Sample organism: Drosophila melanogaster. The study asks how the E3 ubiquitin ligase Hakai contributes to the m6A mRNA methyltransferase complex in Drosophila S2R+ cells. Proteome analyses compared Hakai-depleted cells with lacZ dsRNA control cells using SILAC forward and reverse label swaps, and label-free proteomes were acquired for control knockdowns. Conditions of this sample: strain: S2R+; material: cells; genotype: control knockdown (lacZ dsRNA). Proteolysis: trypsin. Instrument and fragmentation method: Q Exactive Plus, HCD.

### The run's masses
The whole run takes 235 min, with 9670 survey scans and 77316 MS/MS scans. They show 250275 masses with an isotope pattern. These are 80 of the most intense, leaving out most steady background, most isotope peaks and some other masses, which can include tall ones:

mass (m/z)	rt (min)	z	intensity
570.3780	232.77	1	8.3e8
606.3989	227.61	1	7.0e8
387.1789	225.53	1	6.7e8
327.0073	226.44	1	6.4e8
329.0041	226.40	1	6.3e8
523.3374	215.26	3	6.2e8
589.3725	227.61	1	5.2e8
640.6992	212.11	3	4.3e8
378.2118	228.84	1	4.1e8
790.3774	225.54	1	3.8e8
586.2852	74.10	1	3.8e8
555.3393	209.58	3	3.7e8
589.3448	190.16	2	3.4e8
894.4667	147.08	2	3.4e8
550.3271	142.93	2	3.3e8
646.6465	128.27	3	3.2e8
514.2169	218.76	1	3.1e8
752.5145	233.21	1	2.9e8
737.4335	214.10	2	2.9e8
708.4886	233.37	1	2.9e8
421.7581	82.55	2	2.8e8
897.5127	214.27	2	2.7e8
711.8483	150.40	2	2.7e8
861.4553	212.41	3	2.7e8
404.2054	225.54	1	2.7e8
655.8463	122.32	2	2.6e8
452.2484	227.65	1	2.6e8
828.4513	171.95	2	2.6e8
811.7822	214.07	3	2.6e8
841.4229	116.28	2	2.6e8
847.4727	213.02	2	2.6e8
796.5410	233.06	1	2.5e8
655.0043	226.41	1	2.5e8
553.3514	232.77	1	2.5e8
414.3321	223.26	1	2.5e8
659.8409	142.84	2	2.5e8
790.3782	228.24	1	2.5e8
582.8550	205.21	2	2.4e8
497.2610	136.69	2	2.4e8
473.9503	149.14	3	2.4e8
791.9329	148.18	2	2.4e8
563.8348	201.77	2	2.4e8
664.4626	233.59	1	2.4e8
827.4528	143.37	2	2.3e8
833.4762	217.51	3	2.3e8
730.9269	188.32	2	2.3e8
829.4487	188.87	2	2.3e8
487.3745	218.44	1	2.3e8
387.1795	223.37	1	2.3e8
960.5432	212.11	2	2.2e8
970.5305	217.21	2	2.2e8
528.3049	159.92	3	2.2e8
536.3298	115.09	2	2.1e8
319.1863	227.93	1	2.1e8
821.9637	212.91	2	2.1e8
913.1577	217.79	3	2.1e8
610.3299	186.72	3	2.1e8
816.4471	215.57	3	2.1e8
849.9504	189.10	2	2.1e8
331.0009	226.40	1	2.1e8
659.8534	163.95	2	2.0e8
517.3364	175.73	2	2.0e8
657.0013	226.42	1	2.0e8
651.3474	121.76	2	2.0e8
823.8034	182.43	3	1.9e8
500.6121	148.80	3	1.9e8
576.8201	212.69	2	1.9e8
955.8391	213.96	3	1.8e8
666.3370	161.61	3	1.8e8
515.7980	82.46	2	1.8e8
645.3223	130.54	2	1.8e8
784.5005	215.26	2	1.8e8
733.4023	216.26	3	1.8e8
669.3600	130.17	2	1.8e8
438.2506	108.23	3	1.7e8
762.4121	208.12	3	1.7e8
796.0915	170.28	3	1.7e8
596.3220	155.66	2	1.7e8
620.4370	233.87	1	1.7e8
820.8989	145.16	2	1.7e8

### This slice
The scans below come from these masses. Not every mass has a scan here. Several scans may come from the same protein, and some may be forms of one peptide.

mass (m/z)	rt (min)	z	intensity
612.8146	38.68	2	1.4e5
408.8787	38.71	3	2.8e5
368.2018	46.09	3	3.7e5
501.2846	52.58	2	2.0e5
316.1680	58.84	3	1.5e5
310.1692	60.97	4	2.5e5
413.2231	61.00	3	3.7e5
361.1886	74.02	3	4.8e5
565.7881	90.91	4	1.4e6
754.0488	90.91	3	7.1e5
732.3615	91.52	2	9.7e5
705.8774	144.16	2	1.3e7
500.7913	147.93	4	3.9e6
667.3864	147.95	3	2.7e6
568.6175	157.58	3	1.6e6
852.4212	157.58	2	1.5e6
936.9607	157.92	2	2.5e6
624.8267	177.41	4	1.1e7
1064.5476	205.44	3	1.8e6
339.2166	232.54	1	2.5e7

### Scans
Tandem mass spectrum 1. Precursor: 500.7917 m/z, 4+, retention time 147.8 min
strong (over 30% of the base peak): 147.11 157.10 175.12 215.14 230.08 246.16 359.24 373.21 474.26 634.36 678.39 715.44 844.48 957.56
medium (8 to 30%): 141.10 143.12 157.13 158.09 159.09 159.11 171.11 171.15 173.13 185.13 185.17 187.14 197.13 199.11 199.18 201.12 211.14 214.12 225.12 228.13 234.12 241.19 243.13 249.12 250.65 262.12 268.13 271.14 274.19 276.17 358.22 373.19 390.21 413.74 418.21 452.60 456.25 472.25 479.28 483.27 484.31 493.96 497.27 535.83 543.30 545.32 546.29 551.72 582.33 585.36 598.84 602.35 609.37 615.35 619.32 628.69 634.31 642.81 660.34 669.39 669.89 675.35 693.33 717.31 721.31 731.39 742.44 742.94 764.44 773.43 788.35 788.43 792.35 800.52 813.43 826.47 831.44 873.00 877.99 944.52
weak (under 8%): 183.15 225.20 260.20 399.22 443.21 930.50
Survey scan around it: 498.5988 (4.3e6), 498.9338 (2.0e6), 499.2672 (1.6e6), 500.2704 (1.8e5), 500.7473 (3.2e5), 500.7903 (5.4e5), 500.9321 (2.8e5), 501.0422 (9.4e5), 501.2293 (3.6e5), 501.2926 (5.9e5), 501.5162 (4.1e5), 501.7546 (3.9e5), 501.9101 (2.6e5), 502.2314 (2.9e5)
Possible identities:
1. VGVNFKPSTILELKTPEK | 99%
From: Laminin subunit alpha (LanA, Q00174)
Peaks accounted for: [(147.11, "y1+"), (373.21, "y3+"), (474.26, "y4+"), (602.35, "y5+"), (715.44, "y6+"), (358.22, "y6++"), (844.48, "y7+"), (957.56, "y8+"), (479.28, "y8++"), (535.83, "y9++"), (678.39, "y12++"), (452.60, "y12+++"), (742.44, "y13++"), (873.00, "y15++"), (582.33, "y15+++"), (615.35, "y16+++"), (634.36, "y17+++"), (157.10, "b2+"), (930.50, "b9+"), (456.25, "y4-H2O+"), (826.47, "y7-H2O+"), (413.74, "y7-H2O++"), (669.39, "y12-H2O++"), (271.14, "int. GVN"), (390.21, "int. NFK"), (399.22, "int. PSTI"), (418.21, "int. GVNF"), (484.31, "int. LELK"), (669.89, "y12-H2O++ iso1"), (742.94, "y13++ iso1")]

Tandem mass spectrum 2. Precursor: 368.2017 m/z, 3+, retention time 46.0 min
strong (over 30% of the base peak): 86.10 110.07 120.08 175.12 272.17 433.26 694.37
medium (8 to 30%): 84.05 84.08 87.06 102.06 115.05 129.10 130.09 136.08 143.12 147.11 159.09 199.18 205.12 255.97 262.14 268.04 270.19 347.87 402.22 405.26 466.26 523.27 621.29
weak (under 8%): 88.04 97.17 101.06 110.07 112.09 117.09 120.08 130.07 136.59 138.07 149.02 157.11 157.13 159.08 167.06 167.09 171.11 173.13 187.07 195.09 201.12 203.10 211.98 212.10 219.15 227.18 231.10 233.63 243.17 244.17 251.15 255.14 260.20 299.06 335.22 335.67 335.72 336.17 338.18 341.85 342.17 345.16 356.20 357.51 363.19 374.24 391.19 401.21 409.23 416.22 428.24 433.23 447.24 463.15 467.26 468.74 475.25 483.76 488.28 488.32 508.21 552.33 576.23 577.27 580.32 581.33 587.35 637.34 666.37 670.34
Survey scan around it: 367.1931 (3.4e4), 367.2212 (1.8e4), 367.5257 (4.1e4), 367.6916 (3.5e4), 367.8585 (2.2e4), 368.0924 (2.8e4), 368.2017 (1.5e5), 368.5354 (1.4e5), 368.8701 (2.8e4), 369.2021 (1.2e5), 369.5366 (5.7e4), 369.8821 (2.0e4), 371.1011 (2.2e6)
Possible identities:
1. RLYFGGHPR | 99%
From: Laminin subunit alpha (LanA, Q00174)
Peaks accounted for: [(175.12, "y1+"), (272.17, "y2+"), (136.59, "y2++"), (409.23, "y3+"), (205.12, "y3++"), (233.63, "y4++"), (523.27, "y5+"), (262.14, "y5++"), (670.34, "y6+"), (335.67, "y6++"), (270.19, "b2+"), (433.26, "b3+"), (580.32, "b4+"), (637.34, "b5+"), (694.37, "b6+"), (416.22, "b7++"), (157.11, "y1-H2O+"), (255.14, "y2-NH3+"), (405.26, "a3+"), (552.33, "a4+"), (666.37, "a6+"), (87.06, "int. GG-CO"), (115.05, "int. GG"), (167.09, "int. GH-CO"), (195.09, "int. GH"), (86.10, "Imm-L/I"), (110.07, "Imm-H"), (112.09, "Imm-R-NH3"), (120.08, "Imm-F"), (136.08, "Imm-Y")]

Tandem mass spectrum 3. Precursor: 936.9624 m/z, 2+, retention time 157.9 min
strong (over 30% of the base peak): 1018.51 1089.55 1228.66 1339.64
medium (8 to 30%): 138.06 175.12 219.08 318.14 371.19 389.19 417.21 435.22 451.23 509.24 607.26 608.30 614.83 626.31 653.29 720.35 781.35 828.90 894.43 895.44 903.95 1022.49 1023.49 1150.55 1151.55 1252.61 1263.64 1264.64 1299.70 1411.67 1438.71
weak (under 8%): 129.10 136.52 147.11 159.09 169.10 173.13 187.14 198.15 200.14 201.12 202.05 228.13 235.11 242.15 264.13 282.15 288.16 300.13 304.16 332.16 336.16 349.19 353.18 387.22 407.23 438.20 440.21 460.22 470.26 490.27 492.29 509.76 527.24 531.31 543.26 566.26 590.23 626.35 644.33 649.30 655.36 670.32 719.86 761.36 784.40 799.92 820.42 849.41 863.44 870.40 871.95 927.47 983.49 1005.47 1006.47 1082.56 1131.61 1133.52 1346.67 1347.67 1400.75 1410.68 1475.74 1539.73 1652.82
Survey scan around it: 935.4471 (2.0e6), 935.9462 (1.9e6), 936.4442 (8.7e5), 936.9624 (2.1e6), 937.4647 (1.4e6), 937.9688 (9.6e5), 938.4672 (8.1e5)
Possible identities:
1. FSTVVSYAPHEYGFLR | 90%
From: Laminin subunit alpha (LanA, Q00174)
Peaks accounted for: [(175.12, "y1+"), (492.29, "y4+"), (655.36, "y5+"), (1018.51, "y8+"), (509.76, "y8++"), (1252.61, "y10+"), (1339.64, "y11+"), (670.32, "y11++"), (1438.71, "y12+"), (719.86, "y12++"), (863.44, "y15++"), (235.11, "b2+"), (336.16, "b3+"), (435.22, "b4+"), (318.14, "b3-H2O+"), (417.21, "b4-H2O+"), (407.23, "a4+"), (288.16, "int. STV"), (387.22, "int. STVV")]
Looks chimeric with: AM(+15.99)LQM(+15.99)IQQLQSDFER (2+, m/z 935.44): b2+ 219.08, y2+ 304.16, b3+ 332.16, y3+ 451.23, b4+ 460.22, y4+ 566.26, b5+ 607.26, y5+ 653.29, b6+ 720.35, y6+ 781.35, y7+ 894.43, y8+ 1022.49, b9+ 1089.55, y9+ 1150.55, y10+ 1263.64, y11+ 1410.68

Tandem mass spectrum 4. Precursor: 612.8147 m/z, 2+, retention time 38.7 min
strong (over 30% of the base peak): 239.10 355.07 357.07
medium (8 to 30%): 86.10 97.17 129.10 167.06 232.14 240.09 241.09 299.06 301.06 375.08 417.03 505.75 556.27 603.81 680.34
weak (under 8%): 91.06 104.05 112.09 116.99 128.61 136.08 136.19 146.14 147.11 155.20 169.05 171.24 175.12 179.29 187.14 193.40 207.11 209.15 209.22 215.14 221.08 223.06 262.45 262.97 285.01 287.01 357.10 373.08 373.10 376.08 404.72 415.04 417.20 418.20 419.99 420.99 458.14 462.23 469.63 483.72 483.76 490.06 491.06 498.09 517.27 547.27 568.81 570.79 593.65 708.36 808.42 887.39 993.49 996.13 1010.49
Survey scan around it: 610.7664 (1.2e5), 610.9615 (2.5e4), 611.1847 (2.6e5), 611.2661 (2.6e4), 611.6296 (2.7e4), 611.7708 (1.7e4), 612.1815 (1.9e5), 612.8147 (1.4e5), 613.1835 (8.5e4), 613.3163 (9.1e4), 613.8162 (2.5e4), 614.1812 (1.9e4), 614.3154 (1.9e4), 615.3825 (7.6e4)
Possible identities:
1. ITSDKYVADGR | 99%
From: Laminin subunit alpha (LanA, Q00174)
Peaks accounted for: [(175.12, "y1+"), (232.14, "y2+"), (418.20, "y4+"), (517.27, "y5+"), (680.34, "y6+"), (808.42, "y7+"), (404.72, "y7++"), (462.23, "y8++"), (1010.49, "y9+"), (505.75, "y9++"), (556.27, "y10++"), (215.14, "b2+"), (417.20, "b4+"), (708.36, "b6+"), (993.49, "b9+"), (547.27, "y10-H2O++"), (187.14, "a2+"), (603.81, "parent-H2O++"), (86.10, "Imm-L/I"), (112.09, "Imm-R-NH3"), (136.08, "Imm-Y")]

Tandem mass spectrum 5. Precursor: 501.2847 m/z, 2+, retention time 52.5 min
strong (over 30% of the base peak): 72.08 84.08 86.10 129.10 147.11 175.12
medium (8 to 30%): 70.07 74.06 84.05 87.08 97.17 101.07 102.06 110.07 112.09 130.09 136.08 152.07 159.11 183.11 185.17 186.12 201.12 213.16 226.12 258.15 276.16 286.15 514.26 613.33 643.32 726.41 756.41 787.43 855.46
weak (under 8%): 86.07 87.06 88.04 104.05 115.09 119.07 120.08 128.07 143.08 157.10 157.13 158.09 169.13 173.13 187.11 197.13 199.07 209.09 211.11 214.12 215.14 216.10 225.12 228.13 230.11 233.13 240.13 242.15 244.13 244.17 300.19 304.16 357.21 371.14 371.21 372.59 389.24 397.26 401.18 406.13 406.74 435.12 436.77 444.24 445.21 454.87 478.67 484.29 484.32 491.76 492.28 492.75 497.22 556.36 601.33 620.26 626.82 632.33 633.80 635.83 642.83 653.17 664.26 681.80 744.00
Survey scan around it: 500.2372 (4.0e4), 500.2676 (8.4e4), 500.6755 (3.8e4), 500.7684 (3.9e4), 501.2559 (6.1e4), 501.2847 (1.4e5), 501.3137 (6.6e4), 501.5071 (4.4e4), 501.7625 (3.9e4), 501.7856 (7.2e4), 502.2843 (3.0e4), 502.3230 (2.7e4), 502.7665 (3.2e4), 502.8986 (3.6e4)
Possible identities:
1. ERDVLLEK | 98%
From: Laminin subunit alpha (LanA, Q00174)
Peaks accounted for: [(147.11, "y1+"), (276.16, "y2+"), (389.24, "y3+"), (436.77, "y7++"), (286.15, "b2+"), (401.18, "b3+"), (613.33, "b5+"), (726.41, "b6+"), (855.46, "b7+"), (129.10, "y1-H2O+"), (130.09, "y1-NH3+"), (258.15, "y2-H2O+"), (484.32, "y4-H2O+"), (102.06, "a1+"), (492.28, "parent-H2O++"), (371.21, "int. RDV"), (484.29, "int. RDVL"), (72.08, "Imm-V"), (84.05, "Imm-E-H2O"), (84.08, "Imm-K-NH3"), (86.10, "Imm-L/I"), (88.04, "Imm-D"), (112.09, "Imm-R-NH3")]

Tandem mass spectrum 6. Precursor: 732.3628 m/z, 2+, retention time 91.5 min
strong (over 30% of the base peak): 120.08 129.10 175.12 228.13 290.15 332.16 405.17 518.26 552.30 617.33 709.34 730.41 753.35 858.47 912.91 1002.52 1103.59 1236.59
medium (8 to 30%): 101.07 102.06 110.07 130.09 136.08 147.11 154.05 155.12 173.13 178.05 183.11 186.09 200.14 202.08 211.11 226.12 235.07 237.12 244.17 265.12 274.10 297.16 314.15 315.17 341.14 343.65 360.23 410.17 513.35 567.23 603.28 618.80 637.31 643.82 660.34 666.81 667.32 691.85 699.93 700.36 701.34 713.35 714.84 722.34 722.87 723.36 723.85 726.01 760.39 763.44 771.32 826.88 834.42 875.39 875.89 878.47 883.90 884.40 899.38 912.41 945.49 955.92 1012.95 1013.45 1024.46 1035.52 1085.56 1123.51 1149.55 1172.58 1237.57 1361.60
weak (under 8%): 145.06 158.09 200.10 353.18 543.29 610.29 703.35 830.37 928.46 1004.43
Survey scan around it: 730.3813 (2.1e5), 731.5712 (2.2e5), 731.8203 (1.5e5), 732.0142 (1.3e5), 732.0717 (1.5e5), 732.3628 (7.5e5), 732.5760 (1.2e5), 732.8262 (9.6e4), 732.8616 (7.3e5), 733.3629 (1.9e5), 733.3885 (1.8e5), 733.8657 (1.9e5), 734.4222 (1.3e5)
Possible identities:
1. LNSM(+15.99)GSQLVIDDR | 99%
From: Laminin subunit alpha (LanA, Q00174)
Peaks accounted for: [(175.12, "y1+"), (290.15, "y2+"), (405.17, "y3+"), (518.26, "y4+"), (617.33, "y5+"), (730.41, "y6+"), (858.47, "y7+"), (945.49, "y8+"), (1002.52, "y9+"), (1149.55, "y10+"), (1236.59, "y11+"), (618.80, "y11++"), (228.13, "b2+"), (315.17, "b3+"), (158.09, "y1-NH3+"), (1085.56, "y10-CH4SO+"), (1172.58, "y11-CH4SO+"), (666.81, "y12-H2O++"), (211.11, "b2-NH3+"), (297.16, "b3-H2O+"), (830.37, "b8-NH3+"), (928.46, "b9-H2O+"), (200.14, "a2+"), (700.36, "parent-CH4SO++"), (723.36, "parent-H2O++"), (723.85, "parent-NH3++"), (101.07, "Imm-Q")]

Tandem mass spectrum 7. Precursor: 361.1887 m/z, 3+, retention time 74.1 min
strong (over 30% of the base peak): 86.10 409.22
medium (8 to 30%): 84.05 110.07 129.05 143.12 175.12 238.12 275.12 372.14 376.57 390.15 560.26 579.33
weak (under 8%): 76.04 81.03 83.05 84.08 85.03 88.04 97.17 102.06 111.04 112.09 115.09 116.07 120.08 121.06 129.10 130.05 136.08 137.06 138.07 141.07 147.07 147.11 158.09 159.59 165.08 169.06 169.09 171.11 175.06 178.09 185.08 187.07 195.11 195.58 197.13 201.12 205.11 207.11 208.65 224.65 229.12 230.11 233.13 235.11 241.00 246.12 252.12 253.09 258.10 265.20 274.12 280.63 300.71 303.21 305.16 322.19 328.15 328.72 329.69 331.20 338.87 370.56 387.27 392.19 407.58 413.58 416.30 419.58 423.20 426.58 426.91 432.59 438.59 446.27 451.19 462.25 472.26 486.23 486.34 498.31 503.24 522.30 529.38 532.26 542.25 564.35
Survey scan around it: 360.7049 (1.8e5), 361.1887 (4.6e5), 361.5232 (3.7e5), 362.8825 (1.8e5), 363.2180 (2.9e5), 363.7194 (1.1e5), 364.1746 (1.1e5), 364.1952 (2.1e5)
Possible identities:
1. HHDIGISFR | 99%
From: Laminin subunit alpha (LanA, Q00174)
Peaks accounted for: [(175.12, "y1+"), (322.19, "y2+"), (409.22, "y3+"), (205.11, "y3++"), (522.30, "y4+"), (579.33, "y5+"), (275.12, "b2+"), (138.07, "b2++"), (390.15, "b3+"), (195.58, "b3++"), (503.24, "b4+"), (252.12, "b4++"), (560.26, "b5+"), (280.63, "b5++"), (158.09, "y1-NH3+"), (305.16, "y2-NH3+"), (392.19, "y3-NH3+"), (372.14, "b3-H2O+"), (542.25, "b5-H2O+"), (532.26, "a5+"), (143.12, "int. IG-CO"), (171.11, "int. IG"), (201.12, "int. IS"), (207.11, "int. SF-CO"), (229.12, "int. DI"), (235.11, "int. SF"), (253.09, "int. HD"), (423.20, "int. HDIG"), (86.10, "Imm-L/I"), (88.04, "Imm-D"), (110.07, "Imm-H"), (112.09, "Imm-R-NH3"), (120.08, "Imm-F")]

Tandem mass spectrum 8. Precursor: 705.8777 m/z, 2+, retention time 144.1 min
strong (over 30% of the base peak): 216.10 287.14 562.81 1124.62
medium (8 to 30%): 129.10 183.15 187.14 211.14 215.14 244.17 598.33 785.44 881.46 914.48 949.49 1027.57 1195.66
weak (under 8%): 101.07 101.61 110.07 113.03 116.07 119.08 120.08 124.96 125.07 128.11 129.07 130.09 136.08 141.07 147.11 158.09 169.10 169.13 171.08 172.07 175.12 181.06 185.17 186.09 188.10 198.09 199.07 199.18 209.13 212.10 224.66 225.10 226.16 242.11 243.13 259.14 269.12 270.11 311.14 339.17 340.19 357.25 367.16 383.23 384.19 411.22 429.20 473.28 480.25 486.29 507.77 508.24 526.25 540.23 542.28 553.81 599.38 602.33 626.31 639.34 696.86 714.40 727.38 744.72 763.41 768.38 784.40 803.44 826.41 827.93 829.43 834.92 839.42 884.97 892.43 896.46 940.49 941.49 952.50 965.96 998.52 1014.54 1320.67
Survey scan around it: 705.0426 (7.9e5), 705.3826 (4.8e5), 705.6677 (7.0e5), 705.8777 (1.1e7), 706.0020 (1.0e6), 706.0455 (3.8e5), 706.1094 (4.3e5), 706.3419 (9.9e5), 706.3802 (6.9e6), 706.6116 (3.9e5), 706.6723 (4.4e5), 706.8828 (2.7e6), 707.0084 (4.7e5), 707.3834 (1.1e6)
Possible identities:
1. TNAPLEADLELPK | 99%
From: Laminin subunit alpha (LanA, Q00174)
Peaks accounted for: [(147.11, "y1+"), (244.17, "y2+"), (357.25, "y3+"), (486.29, "y4+"), (599.38, "y5+"), (714.40, "y6+"), (785.44, "y7+"), (914.48, "y8+"), (1027.57, "y9+"), (1124.62, "y10+"), (562.81, "y10++"), (1195.66, "y11+"), (598.33, "y11++"), (216.10, "b2+"), (287.14, "b3+"), (384.19, "b4+"), (626.31, "b6+"), (129.10, "y1-H2O+"), (130.09, "y1-NH3+"), (226.16, "y2-H2O+"), (553.81, "y10-H2O++"), (198.09, "b2-H2O+"), (199.07, "b2-NH3+"), (269.12, "b3-H2O+"), (270.11, "b3-NH3+"), (367.16, "b4-NH3+"), (480.25, "b5-NH3+"), (188.10, "a2+"), (259.14, "a3+"), (158.09, "int. NA-CO"), (169.10, "int. AP"), (183.15, "int. PL-CO"), (186.09, "int. NA"), (211.14, "int. PL"), (215.14, "int. LE-CO"), (243.13, "int. LE"), (340.19, "int. PLE"), (411.22, "int. APLE"), (429.20, "int. LEAD"), (526.25, "int. PLEAD"), (639.34, "int. PLEADL")]

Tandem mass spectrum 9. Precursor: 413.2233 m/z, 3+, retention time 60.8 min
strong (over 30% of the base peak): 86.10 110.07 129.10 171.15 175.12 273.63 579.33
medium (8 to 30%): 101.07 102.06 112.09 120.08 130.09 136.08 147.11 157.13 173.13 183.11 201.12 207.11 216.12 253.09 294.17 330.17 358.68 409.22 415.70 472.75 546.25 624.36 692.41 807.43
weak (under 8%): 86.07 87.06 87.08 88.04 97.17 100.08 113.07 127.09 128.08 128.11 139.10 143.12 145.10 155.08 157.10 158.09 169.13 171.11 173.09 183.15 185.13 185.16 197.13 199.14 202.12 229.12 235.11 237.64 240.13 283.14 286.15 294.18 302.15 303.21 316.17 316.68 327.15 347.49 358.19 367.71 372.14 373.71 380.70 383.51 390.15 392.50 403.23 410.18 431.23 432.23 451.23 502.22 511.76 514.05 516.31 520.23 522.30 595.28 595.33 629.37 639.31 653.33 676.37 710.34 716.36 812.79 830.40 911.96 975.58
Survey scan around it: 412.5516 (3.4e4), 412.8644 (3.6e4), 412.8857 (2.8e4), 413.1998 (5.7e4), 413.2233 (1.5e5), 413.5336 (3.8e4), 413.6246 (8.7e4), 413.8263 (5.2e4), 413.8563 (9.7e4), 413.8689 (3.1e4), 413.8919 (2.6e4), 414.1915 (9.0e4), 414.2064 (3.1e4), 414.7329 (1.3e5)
Compared with scan 7, the neutral mass is about 156.10 Da heavier. The peaks in common include scan 7's y1+, y3+, y4+ and y5+. Shifted by that mass, divided by the ion's charge: that scan's b2+ to 431.23 (b3+ here), b2++ to 216.12 (b3++ here), b3+ to 546.25 (b4+ here), b3++ to 273.63 (b4++ here), b4++ to 330.17 (b5++ here).
Possible identities:
1. RHHDIGISFR | 99%
From: Laminin subunit alpha (LanA, Q00174)
Peaks accounted for: [(175.12, "y1+"), (409.22, "y3+"), (522.30, "y4+"), (579.33, "y5+"), (692.41, "y6+"), (807.43, "y7+"), (472.75, "y8++"), (294.17, "b2+"), (431.23, "b3+"), (216.12, "b3++"), (546.25, "b4+"), (273.63, "b4++"), (330.17, "b5++"), (716.36, "b6+"), (358.68, "b6++"), (158.09, "y1-NH3+"), (207.11, "b3-H2O++"), (403.23, "a3+"), (143.12, "int. IG-CO"), (171.11, "int. IG"), (173.13, "int. IS-CO"), (183.11, "int. IS-H2O"), (201.12, "int. IS"), (229.12, "int. DI"), (235.11, "int. SF"), (253.09, "int. HD"), (390.15, "int. HHD"), (86.10, "Imm-L/I"), (88.04, "Imm-D"), (110.07, "Imm-H"), (112.09, "Imm-R-NH3"), (120.08, "Imm-F")]

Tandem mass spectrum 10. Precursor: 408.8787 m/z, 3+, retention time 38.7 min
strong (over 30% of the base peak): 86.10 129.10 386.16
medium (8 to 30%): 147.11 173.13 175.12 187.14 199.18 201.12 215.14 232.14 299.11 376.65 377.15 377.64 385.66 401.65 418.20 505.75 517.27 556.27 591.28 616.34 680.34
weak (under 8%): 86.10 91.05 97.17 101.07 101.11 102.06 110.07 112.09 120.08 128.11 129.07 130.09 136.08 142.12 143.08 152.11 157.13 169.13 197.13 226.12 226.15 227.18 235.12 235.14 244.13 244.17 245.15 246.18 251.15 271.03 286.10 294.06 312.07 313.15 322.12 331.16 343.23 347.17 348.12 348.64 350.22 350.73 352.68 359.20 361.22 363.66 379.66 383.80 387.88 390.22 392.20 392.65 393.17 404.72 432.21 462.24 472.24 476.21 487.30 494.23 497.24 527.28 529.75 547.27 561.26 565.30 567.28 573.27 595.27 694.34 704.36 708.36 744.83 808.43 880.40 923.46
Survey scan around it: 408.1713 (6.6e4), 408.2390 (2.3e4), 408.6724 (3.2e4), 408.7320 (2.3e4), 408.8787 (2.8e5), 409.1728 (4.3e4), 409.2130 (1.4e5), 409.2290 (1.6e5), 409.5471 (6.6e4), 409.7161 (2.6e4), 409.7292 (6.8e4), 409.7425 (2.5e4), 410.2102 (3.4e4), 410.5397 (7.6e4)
Same neutral mass as scan 4, in a different charge state and at about the same time. Shared peaks include scan 4's y4+, y5+, y6+, y7+, y7++, y8++, y9++ and y10++.
Possible identities:
1. ITSDKYVADGR | 99%
From: Laminin subunit alpha (LanA, Q00174)
Peaks accounted for: [(175.12, "y1+"), (232.14, "y2+"), (347.17, "y3+"), (418.20, "y4+"), (517.27, "y5+"), (680.34, "y6+"), (808.43, "y7+"), (404.72, "y7++"), (923.46, "y8+"), (462.24, "y8++"), (505.75, "y9++"), (556.27, "y10++"), (215.14, "b2+"), (708.36, "b6+"), (497.24, "b9++"), (547.27, "y10-H2O++"), (197.13, "b2-H2O+"), (527.28, "b5-H2O+"), (187.14, "a2+"), (244.13, "int. DK"), (313.15, "int. SDK-H2O"), (331.16, "int. SDK"), (432.21, "int. TSDK"), (494.23, "int. SDKY"), (86.10, "Imm-L/I"), (101.11, "Imm-K"), (112.09, "Imm-R-NH3"), (136.08, "Imm-Y")]

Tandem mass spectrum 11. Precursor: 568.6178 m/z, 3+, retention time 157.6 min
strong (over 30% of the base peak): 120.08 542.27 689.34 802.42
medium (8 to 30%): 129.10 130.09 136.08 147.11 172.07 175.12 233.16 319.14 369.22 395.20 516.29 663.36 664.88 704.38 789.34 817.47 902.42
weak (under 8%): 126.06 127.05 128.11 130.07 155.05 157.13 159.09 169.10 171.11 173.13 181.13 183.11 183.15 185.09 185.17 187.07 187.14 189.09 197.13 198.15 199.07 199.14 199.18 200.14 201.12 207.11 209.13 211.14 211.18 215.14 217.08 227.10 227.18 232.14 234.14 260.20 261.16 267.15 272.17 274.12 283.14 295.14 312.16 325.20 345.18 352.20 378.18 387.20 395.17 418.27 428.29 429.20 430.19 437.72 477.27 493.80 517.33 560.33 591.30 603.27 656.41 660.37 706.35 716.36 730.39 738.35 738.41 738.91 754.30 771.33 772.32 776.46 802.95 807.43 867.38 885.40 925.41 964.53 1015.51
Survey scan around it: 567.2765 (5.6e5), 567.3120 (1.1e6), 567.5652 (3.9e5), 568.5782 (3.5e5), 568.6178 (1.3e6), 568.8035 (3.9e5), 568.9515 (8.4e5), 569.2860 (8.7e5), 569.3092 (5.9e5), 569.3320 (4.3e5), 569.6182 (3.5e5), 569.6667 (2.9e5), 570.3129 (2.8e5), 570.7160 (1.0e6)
Possible identities:
1. ADKDTSNGLLFFYGR | 99%
From: Laminin subunit alpha (LanA, Q00174)
Peaks accounted for: [(175.12, "y1+"), (232.14, "y2+"), (395.20, "y3+"), (542.27, "y4+"), (689.34, "y5+"), (345.18, "y5++"), (802.42, "y6+"), (187.07, "b2+"), (430.19, "b4+"), (789.34, "b8+"), (395.17, "b8++"), (902.42, "b9+"), (1015.51, "b10+"), (378.18, "y3-NH3+"), (771.33, "b8-H2O+"), (772.32, "b8-NH3+"), (885.40, "b9-NH3+"), (171.11, "int. GL"), (172.07, "int. NG"), (189.09, "int. TS"), (199.07, "int. DT-H2O"), (199.18, "int. LL-CO"), (217.08, "int. DT"), (227.18, "int. LL"), (233.16, "int. LF-CO"), (261.16, "int. LF"), (267.15, "int. FF-CO"), (295.14, "int. FF"), (120.08, "Imm-F"), (136.08, "Imm-Y")]

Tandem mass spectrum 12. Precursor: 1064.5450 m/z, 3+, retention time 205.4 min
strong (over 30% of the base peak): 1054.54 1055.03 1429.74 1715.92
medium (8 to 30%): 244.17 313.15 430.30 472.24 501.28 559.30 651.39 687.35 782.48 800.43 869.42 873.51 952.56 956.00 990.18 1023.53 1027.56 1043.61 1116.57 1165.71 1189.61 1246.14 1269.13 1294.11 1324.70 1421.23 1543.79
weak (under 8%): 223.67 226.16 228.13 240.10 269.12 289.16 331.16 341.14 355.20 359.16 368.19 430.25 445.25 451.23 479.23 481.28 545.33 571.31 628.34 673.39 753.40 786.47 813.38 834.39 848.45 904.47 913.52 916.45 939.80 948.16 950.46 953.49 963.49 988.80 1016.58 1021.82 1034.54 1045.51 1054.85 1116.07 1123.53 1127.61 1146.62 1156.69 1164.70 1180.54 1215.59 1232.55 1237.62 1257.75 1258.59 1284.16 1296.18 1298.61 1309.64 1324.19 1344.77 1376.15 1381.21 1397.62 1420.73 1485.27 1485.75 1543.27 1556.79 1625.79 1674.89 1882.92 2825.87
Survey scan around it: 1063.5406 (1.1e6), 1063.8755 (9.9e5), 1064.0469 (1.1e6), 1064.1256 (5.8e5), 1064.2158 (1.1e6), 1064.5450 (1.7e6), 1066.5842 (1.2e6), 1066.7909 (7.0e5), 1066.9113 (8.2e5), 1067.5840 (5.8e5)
Possible identities:
1. TTQPNGVLFYAANHDQSSTIGLSLQDGLLK as its M+3 isotope | 95%
From: Laminin subunit alpha (LanA, Q00174)
Peaks accounted for: [(430.30, "y4+"), (545.33, "y5+"), (673.39, "y6+"), (786.47, "y7+"), (873.51, "y8+"), (1043.61, "y10+"), (1156.69, "y11+"), (1257.75, "y12+"), (1344.77, "y13+"), (1674.89, "y16+"), (963.49, "y18++"), (1034.54, "y20++"), (1116.07, "y21++"), (1189.61, "y22++"), (1246.14, "y23++"), (1324.19, "y25++"), (1381.21, "y26++"), (1429.74, "y27++"), (953.49, "y27+++"), (331.16, "b3+"), (1237.62, "y23-NH3++"), (1420.73, "y27-H2O++"), (1421.23, "y27-NH3++"), (1485.27, "y28-NH3++"), (313.15, "b3-H2O+"), (269.12, "int. PNG"), (368.19, "int. PNGV"), (481.28, "int. PNGVL"), (628.34, "int. PNGVLF"), (1116.57, "y21++ iso1"), (1324.70, "y25++ iso1")]

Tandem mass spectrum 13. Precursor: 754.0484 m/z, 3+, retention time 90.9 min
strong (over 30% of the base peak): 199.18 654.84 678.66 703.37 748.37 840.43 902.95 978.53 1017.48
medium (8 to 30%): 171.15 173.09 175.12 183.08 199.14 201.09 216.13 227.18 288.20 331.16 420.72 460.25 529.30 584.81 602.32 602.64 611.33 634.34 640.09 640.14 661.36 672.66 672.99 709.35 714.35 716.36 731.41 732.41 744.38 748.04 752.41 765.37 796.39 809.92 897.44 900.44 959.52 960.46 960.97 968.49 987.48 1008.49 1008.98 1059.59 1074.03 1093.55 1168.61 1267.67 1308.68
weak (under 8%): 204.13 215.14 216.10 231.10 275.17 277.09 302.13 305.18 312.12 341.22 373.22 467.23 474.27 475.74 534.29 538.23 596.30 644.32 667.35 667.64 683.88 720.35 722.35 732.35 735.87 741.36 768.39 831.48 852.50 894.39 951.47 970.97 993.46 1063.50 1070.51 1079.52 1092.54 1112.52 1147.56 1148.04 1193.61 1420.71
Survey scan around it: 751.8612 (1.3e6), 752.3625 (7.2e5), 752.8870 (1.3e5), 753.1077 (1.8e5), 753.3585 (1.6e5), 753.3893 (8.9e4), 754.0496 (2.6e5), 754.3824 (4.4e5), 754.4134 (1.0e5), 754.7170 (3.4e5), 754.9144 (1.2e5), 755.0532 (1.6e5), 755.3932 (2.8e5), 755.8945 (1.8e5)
Possible identities:
1. ILNDGEDHVVTVQHTQGELR | 99%
From: Laminin subunit alpha (LanA, Q00174)
Peaks accounted for: [(175.12, "y1+"), (288.20, "y2+"), (474.27, "y4+"), (602.32, "y5+"), (703.37, "y6+"), (840.43, "y7+"), (420.72, "y7++"), (968.49, "y8+"), (534.29, "y9++"), (1168.61, "y10+"), (584.81, "y10++"), (1267.67, "y11+"), (634.34, "y11++"), (683.88, "y12++"), (752.41, "y13++"), (809.92, "y14++"), (902.95, "y16++"), (960.46, "y17++"), (1017.48, "y18++"), (678.66, "y18+++"), (1074.03, "y19++"), (716.36, "y19+++"), (227.18, "b2+"), (341.22, "b3+"), (894.39, "b8+"), (993.46, "b9+"), (1092.54, "b10+"), (1420.71, "b13+"), (951.47, "y8-NH3+"), (475.74, "y8-H2O++"), (1008.49, "y18-H2O++"), (1008.98, "y18-NH3++"), (199.18, "a2+"), (748.04, "parent-H2O+++"), (748.37, "parent-NH3+++"), (171.15, "int. VV-CO"), (199.14, "int. VV"), (960.97, "y17++ iso1")]

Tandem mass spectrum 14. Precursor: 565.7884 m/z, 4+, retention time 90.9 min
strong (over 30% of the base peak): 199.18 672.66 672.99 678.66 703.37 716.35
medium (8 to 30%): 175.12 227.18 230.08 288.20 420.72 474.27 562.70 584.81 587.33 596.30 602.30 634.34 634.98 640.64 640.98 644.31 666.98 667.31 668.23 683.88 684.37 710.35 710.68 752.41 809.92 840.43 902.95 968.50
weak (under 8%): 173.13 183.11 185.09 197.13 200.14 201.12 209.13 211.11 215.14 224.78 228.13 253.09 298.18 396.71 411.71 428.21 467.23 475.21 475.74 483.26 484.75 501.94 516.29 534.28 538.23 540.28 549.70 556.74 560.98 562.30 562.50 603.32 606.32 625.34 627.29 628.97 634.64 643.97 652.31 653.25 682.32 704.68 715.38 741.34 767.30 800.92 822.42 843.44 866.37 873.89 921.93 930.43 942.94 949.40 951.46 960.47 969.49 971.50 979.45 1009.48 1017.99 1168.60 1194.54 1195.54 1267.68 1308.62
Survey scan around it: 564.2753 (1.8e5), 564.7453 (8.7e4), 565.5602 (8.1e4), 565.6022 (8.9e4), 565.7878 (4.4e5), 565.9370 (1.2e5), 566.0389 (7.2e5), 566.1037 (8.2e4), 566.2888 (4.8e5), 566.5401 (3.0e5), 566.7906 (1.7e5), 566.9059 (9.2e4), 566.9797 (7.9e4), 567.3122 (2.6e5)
The same neutral mass as scan 13, at another charge and at about the same time. The peaks in common include scan 13's y11++, y12++, y13++, y14++, y16++, y17++, y18+++ and y19+++.
Possible identities:
1. ILNDGEDHVVTVQHTQGELR | 99%
From: Laminin subunit alpha (LanA, Q00174)
Peaks accounted for: [(175.12, "y1+"), (288.20, "y2+"), (209.13, "y3++"), (474.27, "y4+"), (703.37, "y6+"), (840.43, "y7+"), (420.72, "y7++"), (484.75, "y8++"), (534.28, "y9++"), (1168.60, "y10+"), (584.81, "y10++"), (1267.68, "y11+"), (634.34, "y11++"), (683.88, "y12++"), (752.41, "y13++"), (501.94, "y13+++"), (809.92, "y14++"), (540.28, "y14+++"), (902.95, "y16++"), (602.30, "y16+++"), (960.47, "y17++"), (640.64, "y17+++"), (678.66, "y18+++"), (716.35, "y19+++"), (227.18, "b2+"), (596.30, "b16+++"), (822.42, "y7-H2O+"), (411.71, "y7-H2O++"), (951.46, "y8-NH3+"), (475.74, "y8-H2O++"), (625.34, "y11-H2O++"), (800.92, "y14-H2O++"), (199.18, "a2+"), (173.13, "int. VT-CO"), (183.11, "int. VT-H2O"), (200.14, "int. LN-CO"), (201.12, "int. VT"), (228.13, "int. LN"), (230.08, "int. ND"), (253.09, "int. DH"), (640.98, "y17+++ iso1"), (684.37, "y12++ iso1")]

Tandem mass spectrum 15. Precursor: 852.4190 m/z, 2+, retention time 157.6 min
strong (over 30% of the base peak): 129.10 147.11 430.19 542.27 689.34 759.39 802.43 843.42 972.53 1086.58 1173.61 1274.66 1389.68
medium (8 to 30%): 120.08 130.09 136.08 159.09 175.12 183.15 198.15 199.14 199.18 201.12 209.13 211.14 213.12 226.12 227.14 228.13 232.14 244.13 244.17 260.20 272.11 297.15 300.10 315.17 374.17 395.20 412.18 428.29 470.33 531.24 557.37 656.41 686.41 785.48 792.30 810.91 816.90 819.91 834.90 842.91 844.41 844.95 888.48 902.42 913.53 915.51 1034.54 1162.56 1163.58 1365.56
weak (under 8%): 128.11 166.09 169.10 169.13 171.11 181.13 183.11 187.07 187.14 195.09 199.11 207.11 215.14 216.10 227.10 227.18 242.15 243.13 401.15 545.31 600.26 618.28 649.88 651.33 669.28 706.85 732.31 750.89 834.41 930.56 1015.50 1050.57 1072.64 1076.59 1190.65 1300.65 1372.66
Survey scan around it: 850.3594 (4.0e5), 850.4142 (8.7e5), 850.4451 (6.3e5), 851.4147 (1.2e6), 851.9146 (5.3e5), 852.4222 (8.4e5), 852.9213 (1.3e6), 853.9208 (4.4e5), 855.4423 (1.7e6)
Same neutral mass as scan 11, in a different charge state and at about the same time. Shared peaks include that scan's b9+, b10+, y1+, y2+, y3+, y4+, y5+ and y6+.
Possible identities:
1. ADKDTSNGLLFFYGR | 99%
From: Laminin subunit alpha (LanA, Q00174)
Peaks accounted for: [(175.12, "y1+"), (232.14, "y2+"), (395.20, "y3+"), (542.27, "y4+"), (689.34, "y5+"), (802.43, "y6+"), (915.51, "y7+"), (972.53, "y8+"), (1086.58, "y9+"), (1173.61, "y10+"), (1274.66, "y11+"), (1389.68, "y12+"), (759.39, "y13++"), (816.90, "y14++"), (187.07, "b2+"), (315.17, "b3+"), (430.19, "b4+"), (531.24, "b5+"), (618.28, "b6+"), (732.31, "b7+"), (902.42, "b9+"), (1015.50, "b10+"), (1162.56, "b11+"), (1372.66, "y12-NH3+"), (750.89, "y13-NH3++"), (297.15, "b3-H2O+"), (412.18, "b4-H2O+"), (600.26, "b6-H2O+"), (843.42, "parent-H2O++"), (171.11, "int. GL"), (199.18, "int. LL-CO"), (227.18, "int. LL"), (244.13, "int. DK"), (120.08, "Imm-F"), (136.08, "Imm-Y")]

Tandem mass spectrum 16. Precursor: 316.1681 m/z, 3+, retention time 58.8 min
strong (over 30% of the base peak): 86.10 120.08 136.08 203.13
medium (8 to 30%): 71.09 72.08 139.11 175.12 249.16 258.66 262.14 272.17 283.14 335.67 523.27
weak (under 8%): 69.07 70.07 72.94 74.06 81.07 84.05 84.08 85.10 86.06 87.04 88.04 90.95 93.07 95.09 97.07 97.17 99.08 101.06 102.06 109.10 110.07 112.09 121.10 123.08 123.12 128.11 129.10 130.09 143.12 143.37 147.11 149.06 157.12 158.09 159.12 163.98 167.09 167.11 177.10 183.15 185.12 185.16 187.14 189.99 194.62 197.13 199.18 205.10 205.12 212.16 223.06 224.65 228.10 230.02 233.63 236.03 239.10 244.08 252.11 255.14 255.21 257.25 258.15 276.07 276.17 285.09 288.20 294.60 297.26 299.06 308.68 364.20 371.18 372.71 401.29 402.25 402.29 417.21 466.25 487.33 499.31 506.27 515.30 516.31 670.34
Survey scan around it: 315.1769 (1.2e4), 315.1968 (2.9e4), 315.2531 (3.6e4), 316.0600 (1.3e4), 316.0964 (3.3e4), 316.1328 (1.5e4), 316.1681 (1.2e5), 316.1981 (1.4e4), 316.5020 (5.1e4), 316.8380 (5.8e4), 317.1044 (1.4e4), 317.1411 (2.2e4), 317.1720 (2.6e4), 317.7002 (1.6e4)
Against scan 2, the neutral mass is about 156.10 Da lighter. Shared peaks include scan 2's y1+, y2+, y3++, y4++, y5+, y5++, y6+ and y6++.
Possible identities:
1. LYFGGHPR | 99%
From: Laminin subunit alpha (LanA, Q00174)
Peaks accounted for: [(175.12, "y1+"), (272.17, "y2+"), (205.12, "y3++"), (466.25, "y4+"), (233.63, "y4++"), (523.27, "y5+"), (262.14, "y5++"), (670.34, "y6+"), (335.67, "y6++"), (417.21, "y7++"), (158.09, "y1-NH3+"), (255.14, "y2-NH3+"), (249.16, "a2+"), (177.10, "int. FG-CO"), (205.10, "int. FG"), (252.11, "int. GGH"), (70.07, "Imm-P"), (86.10, "Imm-L/I"), (110.07, "Imm-H"), (112.09, "Imm-R-NH3"), (120.08, "Imm-F"), (136.08, "Imm-Y")]

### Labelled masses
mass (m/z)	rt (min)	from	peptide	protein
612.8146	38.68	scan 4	ITSDKYVADGR	LanA
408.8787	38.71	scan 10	ITSDKYVADGR	LanA
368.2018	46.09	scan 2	RLYFGGHPR	LanA
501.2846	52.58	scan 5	ERDVLLEK	LanA
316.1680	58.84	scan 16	LYFGGHPR	LanA
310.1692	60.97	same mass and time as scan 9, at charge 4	RHHDIGISFR	LanA
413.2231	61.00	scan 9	RHHDIGISFR	LanA
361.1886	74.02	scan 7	HHDIGISFR	LanA
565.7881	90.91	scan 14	ILNDGEDHVVTVQHTQGELR	LanA
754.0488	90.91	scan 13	ILNDGEDHVVTVQHTQGELR	LanA
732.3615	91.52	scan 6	LNSM(+15.99)GSQLVIDDR	LanA
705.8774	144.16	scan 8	TNAPLEADLELPK	LanA
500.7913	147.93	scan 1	VGVNFKPSTILELKTPEK	LanA
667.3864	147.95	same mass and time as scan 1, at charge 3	VGVNFKPSTILELKTPEK	LanA
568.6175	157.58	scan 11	ADKDTSNGLLFFYGR	LanA
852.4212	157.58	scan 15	ADKDTSNGLLFFYGR	LanA
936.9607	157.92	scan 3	FSTVVSYAPHEYGFLR	LanA
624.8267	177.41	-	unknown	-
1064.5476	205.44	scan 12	TTQPNGVLFYAANHDQSSTIGLSLQDGLLK as its M+3 isotope	LanA
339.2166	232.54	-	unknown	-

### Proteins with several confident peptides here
- Scans 1, 2, 3, 4, 5, 6, 7, 8, 9, 10, 11, 12, 13, 14, 15 and 16: 13 peptides of Laminin subunit alpha (LanA, Q00174). These scans cover residues 2673-2690, 2752-2762, 2865-2872, 2907-2921, 2984-2996, 2999-3007, 3052-3067, 3085-3147 and 3371-3380 of its 3712 residues.